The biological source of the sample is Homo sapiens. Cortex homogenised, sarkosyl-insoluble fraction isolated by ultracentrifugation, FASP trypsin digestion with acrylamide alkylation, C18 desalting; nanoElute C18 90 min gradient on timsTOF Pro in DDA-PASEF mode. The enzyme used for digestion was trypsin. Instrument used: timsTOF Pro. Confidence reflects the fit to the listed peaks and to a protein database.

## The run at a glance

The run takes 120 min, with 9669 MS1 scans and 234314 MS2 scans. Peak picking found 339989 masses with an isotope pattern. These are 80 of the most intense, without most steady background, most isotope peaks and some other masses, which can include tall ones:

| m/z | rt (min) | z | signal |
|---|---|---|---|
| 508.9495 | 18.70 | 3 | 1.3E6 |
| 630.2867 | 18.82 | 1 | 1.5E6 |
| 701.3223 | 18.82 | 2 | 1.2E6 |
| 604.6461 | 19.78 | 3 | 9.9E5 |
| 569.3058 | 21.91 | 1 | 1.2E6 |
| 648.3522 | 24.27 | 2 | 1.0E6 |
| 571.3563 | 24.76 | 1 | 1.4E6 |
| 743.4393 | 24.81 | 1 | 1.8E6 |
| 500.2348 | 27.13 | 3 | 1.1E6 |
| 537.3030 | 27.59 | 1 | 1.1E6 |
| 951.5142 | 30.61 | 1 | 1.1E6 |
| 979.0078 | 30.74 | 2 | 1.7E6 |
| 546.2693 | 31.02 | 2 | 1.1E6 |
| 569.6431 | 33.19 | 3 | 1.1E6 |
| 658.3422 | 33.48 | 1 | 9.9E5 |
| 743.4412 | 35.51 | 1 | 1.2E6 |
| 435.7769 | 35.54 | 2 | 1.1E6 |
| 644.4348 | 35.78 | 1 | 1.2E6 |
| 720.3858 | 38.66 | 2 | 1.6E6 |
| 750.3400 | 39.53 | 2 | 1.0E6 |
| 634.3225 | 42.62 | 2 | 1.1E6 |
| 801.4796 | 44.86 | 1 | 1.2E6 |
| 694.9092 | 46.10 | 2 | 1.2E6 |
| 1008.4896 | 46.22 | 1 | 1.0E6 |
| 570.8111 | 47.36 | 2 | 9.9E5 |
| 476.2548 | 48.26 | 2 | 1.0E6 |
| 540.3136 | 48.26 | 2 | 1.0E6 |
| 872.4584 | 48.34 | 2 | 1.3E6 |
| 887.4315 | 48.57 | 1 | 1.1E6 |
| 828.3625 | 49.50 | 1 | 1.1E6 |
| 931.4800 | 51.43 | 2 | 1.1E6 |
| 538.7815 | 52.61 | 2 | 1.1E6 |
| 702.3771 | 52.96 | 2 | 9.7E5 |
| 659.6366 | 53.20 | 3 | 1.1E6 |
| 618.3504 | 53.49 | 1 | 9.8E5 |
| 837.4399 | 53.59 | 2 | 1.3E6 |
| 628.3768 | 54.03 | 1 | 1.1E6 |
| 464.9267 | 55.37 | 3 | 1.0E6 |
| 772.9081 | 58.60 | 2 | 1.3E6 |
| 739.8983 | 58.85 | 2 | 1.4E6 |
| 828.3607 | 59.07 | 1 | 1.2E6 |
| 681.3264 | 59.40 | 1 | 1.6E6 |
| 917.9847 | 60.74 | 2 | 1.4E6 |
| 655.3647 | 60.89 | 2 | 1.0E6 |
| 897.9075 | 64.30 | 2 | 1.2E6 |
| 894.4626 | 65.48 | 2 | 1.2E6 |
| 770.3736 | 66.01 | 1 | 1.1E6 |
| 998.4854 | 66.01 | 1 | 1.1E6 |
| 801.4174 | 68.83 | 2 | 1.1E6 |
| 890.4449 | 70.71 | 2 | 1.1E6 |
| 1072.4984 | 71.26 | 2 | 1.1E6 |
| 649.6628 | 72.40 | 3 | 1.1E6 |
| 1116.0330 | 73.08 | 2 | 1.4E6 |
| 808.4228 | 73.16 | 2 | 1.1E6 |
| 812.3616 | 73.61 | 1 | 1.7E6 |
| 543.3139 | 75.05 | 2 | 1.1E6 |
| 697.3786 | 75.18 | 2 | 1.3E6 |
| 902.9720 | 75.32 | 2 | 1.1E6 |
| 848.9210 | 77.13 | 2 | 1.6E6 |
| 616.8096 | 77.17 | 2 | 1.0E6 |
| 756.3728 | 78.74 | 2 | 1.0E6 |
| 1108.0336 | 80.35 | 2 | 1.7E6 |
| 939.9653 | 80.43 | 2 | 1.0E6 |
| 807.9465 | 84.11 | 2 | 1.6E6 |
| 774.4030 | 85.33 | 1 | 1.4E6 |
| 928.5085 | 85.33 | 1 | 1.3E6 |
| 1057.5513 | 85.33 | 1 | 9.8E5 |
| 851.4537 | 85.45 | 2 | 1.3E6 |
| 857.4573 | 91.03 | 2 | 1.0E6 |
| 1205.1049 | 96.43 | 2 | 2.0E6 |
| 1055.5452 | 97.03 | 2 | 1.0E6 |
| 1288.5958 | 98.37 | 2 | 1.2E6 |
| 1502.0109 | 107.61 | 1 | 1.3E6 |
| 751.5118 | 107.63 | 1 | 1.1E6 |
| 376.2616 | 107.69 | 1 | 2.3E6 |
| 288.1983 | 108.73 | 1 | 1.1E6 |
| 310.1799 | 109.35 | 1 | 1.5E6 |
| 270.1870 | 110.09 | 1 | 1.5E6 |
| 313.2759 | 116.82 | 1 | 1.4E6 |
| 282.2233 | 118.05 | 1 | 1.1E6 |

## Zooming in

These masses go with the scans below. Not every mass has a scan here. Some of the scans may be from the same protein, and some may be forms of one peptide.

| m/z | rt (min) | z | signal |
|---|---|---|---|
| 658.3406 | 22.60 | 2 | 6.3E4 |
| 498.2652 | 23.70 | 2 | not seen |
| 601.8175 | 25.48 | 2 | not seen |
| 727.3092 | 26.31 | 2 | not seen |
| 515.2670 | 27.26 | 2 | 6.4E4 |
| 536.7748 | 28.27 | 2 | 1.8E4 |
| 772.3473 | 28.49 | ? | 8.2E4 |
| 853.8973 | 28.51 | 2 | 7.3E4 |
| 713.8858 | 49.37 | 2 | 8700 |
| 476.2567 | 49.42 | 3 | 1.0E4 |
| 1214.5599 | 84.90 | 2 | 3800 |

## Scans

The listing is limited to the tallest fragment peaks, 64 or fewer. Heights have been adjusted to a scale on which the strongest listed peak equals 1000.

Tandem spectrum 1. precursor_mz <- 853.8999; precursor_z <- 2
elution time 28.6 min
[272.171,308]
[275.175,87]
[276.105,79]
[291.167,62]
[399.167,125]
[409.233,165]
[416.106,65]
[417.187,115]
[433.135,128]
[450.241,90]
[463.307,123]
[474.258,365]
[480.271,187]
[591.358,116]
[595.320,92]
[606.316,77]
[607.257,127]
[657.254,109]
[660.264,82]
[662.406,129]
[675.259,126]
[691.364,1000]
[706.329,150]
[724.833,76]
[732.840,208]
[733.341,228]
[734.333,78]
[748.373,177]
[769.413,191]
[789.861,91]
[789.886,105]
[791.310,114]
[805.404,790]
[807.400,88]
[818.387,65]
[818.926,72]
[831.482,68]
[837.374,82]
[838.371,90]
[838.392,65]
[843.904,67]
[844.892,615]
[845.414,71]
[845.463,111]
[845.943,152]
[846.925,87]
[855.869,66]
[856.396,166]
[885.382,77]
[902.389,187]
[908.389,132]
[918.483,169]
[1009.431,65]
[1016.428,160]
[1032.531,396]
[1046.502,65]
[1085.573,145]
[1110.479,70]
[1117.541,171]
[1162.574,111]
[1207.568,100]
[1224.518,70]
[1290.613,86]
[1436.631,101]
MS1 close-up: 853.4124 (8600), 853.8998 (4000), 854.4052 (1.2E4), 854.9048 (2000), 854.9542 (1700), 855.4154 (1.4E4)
Peptide: ELC(pam)EENLNPNAHPR (secure)
Source protein: Disks large-associated protein 1 (DLGAP1, O14490)
Peak annotations:
y2	272.171
y3	409.233
y4	480.271
y6	691.364
y7	805.404
y8	918.483
y9	1032.531
y11	1290.613
y12 2+	732.840
b3	417.187
b5	675.259
b7	902.389
b8	1016.428
b3-H2O	399.167
b5-H2O	657.254
b7-NH3	885.382
prec-H2O 2+	844.892
internal C(pam)EE	433.135
y12 2+ M+1	733.341

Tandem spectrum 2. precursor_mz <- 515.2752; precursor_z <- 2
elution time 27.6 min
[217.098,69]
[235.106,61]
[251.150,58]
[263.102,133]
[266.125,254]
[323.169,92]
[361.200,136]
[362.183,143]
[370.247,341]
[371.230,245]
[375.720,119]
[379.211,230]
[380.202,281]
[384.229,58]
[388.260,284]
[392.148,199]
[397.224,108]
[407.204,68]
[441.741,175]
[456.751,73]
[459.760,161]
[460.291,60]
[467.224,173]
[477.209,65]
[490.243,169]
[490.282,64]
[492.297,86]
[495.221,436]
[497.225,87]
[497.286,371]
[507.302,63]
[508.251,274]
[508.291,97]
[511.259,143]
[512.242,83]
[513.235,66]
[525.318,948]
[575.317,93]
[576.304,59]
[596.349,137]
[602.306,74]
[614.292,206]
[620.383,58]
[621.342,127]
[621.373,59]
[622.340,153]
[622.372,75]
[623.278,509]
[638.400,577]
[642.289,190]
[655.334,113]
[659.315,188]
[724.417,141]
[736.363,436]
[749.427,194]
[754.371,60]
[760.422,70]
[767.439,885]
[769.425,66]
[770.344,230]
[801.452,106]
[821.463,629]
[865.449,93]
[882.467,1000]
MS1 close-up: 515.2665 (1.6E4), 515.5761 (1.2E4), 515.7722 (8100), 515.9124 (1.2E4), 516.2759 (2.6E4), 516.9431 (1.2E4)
Peptide: FDELHQLK (secure)
Source protein: Disks large-associated protein 1 (DLGAP1, O14490)
Peak annotations:
y3	388.260
y4	525.318
y5	638.400
y6	767.439
y6 2+	384.229
y7	882.467
y7 2+	441.741
b2	263.102
b3	392.148
b5	642.289
b6	770.344
y3-H2O	370.247
y3-NH3	371.230
y4-H2O	507.302
y4-NH3	508.291
y5-NH3	621.373
y6-H2O	749.427
y7-NH3	865.449
a2	235.106
a5	614.292
internal LH	251.150
internal HQ	266.125
internal LHQ	379.211
internal LHQL	492.297
internal DELH	495.221
internal ELHQ	508.251

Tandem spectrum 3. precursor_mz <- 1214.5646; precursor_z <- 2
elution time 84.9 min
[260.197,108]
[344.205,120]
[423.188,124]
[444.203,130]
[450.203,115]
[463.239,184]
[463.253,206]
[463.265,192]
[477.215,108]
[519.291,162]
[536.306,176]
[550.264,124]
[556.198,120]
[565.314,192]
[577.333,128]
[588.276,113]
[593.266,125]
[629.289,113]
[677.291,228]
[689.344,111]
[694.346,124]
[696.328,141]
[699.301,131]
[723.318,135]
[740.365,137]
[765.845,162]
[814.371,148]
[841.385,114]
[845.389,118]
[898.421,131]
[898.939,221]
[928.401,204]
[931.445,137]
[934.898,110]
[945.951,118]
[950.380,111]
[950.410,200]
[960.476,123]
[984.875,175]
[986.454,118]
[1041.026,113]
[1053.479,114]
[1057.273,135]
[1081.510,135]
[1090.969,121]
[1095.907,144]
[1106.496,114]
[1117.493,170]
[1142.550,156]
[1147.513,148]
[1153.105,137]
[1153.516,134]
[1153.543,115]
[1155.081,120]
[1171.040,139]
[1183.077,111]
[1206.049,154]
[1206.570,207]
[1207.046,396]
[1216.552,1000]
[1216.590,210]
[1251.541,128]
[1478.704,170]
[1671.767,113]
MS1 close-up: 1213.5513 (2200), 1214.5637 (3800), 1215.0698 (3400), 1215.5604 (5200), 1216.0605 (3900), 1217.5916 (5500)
Peptide: NSFQAEC(pam)VGPFSDPLASSTFPR (uncertain)
Source protein: Disks large-associated protein 1 (DLGAP1, O14490), if the peptide is right
Peak annotations:
y6	694.346
y14	1478.704
b4	477.215
b6	677.291
b8	950.410
b11	1251.541
prec-NH3 2+	1206.049

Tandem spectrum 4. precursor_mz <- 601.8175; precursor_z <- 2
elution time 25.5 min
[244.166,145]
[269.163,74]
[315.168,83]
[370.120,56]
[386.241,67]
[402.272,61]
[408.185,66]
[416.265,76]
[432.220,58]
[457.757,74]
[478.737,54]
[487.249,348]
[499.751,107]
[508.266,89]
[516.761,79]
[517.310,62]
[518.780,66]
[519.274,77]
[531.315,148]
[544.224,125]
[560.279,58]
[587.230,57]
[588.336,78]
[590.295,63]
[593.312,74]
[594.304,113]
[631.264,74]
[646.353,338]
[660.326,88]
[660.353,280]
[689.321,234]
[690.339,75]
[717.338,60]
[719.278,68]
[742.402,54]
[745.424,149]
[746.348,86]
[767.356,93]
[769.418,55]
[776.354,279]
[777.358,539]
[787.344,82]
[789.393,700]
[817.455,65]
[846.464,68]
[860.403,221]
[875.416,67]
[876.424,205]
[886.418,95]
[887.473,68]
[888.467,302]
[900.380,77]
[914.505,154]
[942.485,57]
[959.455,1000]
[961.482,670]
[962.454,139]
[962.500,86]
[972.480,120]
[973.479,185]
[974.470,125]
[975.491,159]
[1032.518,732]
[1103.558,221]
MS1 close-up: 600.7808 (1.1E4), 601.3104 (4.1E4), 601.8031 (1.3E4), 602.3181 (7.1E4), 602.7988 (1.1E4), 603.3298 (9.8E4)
Peptide: VAGSVEEEGVVK (secure)
Source protein: Isoform 2 of Ribosomal protein S6 kinase alpha-2 (RPS6KA2, Q15349-2)
Peak annotations:
y4	402.272
y5	531.315
y6	660.353
y7	789.393
y8	888.467
y9	975.491
y10	1032.518
y10 2+	516.761
y11	1103.558
b4	315.168
prec-NH3 2+	593.312

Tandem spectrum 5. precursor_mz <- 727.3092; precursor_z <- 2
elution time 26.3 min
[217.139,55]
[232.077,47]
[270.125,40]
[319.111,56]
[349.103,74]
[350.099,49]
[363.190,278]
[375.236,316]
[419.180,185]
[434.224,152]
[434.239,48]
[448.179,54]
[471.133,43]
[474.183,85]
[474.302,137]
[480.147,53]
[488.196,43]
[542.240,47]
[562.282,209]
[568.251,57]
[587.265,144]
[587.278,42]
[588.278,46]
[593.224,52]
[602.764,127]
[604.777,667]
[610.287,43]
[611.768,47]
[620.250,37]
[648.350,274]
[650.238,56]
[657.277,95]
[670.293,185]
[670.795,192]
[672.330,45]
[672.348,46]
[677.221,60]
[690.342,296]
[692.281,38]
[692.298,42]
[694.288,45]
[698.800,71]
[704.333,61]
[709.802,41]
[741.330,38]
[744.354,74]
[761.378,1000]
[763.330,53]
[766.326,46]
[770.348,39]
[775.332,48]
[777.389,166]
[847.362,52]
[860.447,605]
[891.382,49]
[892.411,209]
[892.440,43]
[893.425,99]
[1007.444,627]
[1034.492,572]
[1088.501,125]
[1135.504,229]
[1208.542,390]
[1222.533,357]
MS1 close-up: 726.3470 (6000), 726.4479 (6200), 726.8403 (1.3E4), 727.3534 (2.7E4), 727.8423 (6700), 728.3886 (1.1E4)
Peptide: GC(pam)SQDDEC(pam)VSLR (secure)
Source protein: Disks large-associated protein 1 (DLGAP1, O14490)
Peak annotations:
y3	375.236
y4	474.302
y5	648.350
y6	777.389
y7	892.411
y8	1007.444
y9	1135.504
y9 2+	568.251
y10	1222.533
y10 2+	611.768
y11 2+	698.800
b2	232.077
b3	319.111
b6	677.221
y10-H2O 2+	602.764

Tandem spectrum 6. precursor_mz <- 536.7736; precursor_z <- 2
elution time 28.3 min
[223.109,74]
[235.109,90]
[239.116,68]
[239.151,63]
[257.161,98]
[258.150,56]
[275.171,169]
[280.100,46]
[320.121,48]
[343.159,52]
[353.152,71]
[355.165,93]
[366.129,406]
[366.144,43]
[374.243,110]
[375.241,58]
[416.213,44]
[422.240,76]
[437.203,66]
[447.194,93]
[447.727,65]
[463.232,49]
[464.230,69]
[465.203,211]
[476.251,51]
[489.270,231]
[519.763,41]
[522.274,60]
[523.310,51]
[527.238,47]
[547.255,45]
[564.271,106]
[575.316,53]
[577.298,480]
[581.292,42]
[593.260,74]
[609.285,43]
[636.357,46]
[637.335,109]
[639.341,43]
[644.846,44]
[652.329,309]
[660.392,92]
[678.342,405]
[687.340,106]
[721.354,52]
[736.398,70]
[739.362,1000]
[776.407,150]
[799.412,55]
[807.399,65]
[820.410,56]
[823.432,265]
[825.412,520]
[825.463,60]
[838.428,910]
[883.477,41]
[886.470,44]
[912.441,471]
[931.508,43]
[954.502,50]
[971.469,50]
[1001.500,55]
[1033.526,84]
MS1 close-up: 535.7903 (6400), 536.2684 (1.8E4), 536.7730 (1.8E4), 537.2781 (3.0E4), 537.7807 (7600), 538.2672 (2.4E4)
Peptide: AYVSYDVQK (secure)
Source protein: Transmembrane protein 106B (TMEM106B, Q9NUM4)
Peak annotations:
y2	275.171
y3	374.243
y4	489.270
y5	652.329
y6	739.362
y7	838.428
y8	1001.500
b2	235.109
y2-H2O	257.161
y2-NH3	258.150
y6-H2O	721.354
y7-H2O	820.410
internal SYD	366.129
internal VSYD	465.203

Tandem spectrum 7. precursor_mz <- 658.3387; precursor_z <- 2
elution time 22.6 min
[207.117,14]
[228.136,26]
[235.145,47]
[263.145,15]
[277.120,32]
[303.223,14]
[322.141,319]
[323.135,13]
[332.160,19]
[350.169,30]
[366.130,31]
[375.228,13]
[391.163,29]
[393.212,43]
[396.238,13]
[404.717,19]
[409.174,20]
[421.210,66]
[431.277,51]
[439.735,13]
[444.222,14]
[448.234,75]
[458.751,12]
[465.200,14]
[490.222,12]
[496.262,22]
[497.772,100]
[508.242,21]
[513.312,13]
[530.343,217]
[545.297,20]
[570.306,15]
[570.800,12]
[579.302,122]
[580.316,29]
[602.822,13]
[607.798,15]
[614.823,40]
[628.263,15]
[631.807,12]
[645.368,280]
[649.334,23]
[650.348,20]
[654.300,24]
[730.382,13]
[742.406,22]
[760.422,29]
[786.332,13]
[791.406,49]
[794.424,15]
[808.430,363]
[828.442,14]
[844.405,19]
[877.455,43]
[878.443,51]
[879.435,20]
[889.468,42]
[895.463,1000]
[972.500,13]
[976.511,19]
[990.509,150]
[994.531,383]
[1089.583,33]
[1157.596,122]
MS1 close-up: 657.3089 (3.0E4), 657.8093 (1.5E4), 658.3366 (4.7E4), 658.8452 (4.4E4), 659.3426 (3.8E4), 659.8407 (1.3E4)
Peptide: SAYVSYDVQKR (secure)
Source protein: Transmembrane protein 106B (TMEM106B, Q9NUM4)
Peak annotations:
y3	431.277
y4	530.343
y5	645.368
y6	808.430
y6 2+	404.717
y7	895.463
y7 2+	448.234
y8	994.531
y8 2+	497.772
y9	1157.596
y9 2+	579.302
y10 2+	614.823
b3	322.141
b4	421.210
b5	508.242
b7	786.332
y4-NH3	513.312
y6-NH3	791.406
y7-H2O	877.455
y7-NH3	878.443
y8-H2O	976.511
y9-H2O 2+	570.306
a4	393.212
prec-H2O 2+	649.334
internal YVS-H2O	332.160
internal YVS	350.169
internal SYD	366.130
internal VSYD	465.200
Further peaks fit a co-eluting peptide: LNVTEQEKIDK [z=2] - b2 228.136, y3 375.228, y6 760.422, y7 889.468, y8 990.509, y9 1089.583

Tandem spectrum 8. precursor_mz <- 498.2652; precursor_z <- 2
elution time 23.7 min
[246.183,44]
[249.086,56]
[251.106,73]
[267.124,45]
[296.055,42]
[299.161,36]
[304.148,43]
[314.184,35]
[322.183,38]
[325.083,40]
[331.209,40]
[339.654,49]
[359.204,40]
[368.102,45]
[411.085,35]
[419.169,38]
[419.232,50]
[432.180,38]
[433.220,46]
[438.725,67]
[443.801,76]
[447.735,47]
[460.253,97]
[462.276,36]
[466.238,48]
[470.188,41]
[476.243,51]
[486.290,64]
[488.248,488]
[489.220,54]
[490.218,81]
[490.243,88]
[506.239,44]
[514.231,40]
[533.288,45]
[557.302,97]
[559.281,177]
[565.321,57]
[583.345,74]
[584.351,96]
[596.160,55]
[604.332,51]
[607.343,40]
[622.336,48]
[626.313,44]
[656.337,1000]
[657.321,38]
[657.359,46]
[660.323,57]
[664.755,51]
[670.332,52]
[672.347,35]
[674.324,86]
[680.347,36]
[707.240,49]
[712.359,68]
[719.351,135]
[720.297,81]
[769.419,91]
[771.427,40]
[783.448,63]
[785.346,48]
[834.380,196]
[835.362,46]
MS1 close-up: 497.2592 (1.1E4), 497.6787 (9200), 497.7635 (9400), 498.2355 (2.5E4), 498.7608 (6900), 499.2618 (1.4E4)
Peptide: EPLPAPESR (secure)
Source protein: Serine/threonine-protein kinase 32C (STK32C, Q86UX6)
Peak annotations:
y4	488.248
y5	559.281
y6	656.337
y7	769.419
b4-H2O	419.232

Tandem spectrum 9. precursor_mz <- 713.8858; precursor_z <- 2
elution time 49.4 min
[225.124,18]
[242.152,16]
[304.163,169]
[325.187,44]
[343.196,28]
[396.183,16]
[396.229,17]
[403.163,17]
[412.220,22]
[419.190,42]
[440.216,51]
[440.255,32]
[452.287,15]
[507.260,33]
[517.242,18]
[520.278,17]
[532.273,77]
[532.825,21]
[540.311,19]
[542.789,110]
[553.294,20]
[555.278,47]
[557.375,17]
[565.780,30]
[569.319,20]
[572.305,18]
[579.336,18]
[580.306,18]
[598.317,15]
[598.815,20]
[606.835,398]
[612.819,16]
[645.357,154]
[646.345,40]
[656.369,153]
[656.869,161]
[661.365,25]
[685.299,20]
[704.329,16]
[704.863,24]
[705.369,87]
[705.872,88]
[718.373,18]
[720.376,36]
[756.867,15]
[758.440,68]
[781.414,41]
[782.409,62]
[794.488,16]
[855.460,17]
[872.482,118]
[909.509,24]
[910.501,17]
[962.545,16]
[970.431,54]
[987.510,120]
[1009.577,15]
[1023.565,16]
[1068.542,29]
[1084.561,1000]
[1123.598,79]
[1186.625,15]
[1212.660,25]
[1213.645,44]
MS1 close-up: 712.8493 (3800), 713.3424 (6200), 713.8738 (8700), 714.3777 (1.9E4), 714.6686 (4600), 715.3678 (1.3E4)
Peptide: DVKPDNILLDER (secure)
Source protein: Serine/threonine-protein kinase 32C (STK32C, Q86UX6)
Peak annotations:
y2	304.163
y3	419.190
y4	532.273
y5	645.357
y6	758.440
y7	872.482
y8	987.510
y9	1084.561
y9 2+	542.789
y10	1212.660
y10 2+	606.835
y11 2+	656.369
b3	343.196
b4	440.255
b5	555.278
b7	782.409
b10	1123.598
y7-NH3	855.460
y10-NH3 2+	598.317
b3-H2O	325.187
b10-H2O 2+	553.294
prec-NH3 2+	705.369
internal PDNI	440.216
y10-NH3 2+ M+1	598.815
y11 2+ M+1	656.869
prec-NH3 2+ M+1	705.872

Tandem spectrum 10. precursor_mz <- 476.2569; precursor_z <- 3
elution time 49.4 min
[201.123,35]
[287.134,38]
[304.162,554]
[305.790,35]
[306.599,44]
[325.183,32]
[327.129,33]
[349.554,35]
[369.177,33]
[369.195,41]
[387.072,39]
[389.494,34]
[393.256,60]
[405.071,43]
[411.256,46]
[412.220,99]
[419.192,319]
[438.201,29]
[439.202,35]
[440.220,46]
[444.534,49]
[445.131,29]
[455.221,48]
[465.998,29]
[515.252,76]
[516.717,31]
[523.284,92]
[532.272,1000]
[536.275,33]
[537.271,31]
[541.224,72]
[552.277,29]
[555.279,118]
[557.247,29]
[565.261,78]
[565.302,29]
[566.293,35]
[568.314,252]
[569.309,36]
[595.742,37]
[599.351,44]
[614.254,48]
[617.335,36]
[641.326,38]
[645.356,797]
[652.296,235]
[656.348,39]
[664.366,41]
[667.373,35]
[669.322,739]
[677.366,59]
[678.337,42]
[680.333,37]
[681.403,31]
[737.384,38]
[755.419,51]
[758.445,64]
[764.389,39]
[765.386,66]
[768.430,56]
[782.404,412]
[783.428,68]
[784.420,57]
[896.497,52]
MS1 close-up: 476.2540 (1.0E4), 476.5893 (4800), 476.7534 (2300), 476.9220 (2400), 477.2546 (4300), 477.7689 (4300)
Same neutral mass as scan 9, at another charge and at about the same time. Shared peaks include scan 9's b5, b7, y2, y3, y4, y5 and y6.
Peptide: DVKPDNILLDER (secure)
Source protein: Serine/threonine-protein kinase 32C (STK32C, Q86UX6)
Peak annotations:
y2	304.162
y3	419.192
y4	532.272
y5	645.356
y6	758.445
b5	555.279
b6	669.322
b7	782.404
y2-NH3	287.134
y4-NH3	515.252
b3-H2O	325.183
b5-H2O	537.271
b6-NH3	652.296
b7-H2O	764.389
b7-NH3	765.386
a6	641.326
internal PDN	327.129

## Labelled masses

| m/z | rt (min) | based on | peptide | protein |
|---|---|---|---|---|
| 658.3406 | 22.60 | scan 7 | SAYVSYDVQKR | TMEM106B |
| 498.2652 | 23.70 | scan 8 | EPLPAPESR | STK32C |
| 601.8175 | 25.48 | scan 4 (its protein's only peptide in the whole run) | VAGSVEEEGVVK | RPS6KA2 (rests on one peptide) |
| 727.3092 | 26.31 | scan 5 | GC(pam)SQDDEC(pam)VSLR | DLGAP1 |
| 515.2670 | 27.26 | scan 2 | FDELHQLK | DLGAP1 |
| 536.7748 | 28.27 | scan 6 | AYVSYDVQK | TMEM106B |
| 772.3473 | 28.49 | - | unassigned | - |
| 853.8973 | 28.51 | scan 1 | ELC(pam)EENLNPNAHPR | DLGAP1 |
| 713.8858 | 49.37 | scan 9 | DVKPDNILLDER | STK32C |
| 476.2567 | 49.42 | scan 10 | DVKPDNILLDER | STK32C |
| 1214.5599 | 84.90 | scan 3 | NSFQAEC(pam)VGPFSDPLASSTFPR (uncertain) | DLGAP1, if the peptide is right |

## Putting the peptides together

- Scans 1, 2 and 5: 3 peptides of Disks large-associated protein 1 (DLGAP1, O14490). These scans cover residues 501-512, 851-864 and 888-895 of its 977 residues. Scan 3 may belong here too.
- Scans 6 and 7: 2 peptides of Transmembrane protein 106B (TMEM106B, Q9NUM4). These scans cover residues 130-140 of its 274 residues.
- Scans 8, 9 and 10: 2 peptides of Serine/threonine-protein kinase 32C (STK32C, Q86UX6). These scans cover residues 216-227 and 450-458 of its 486 residues.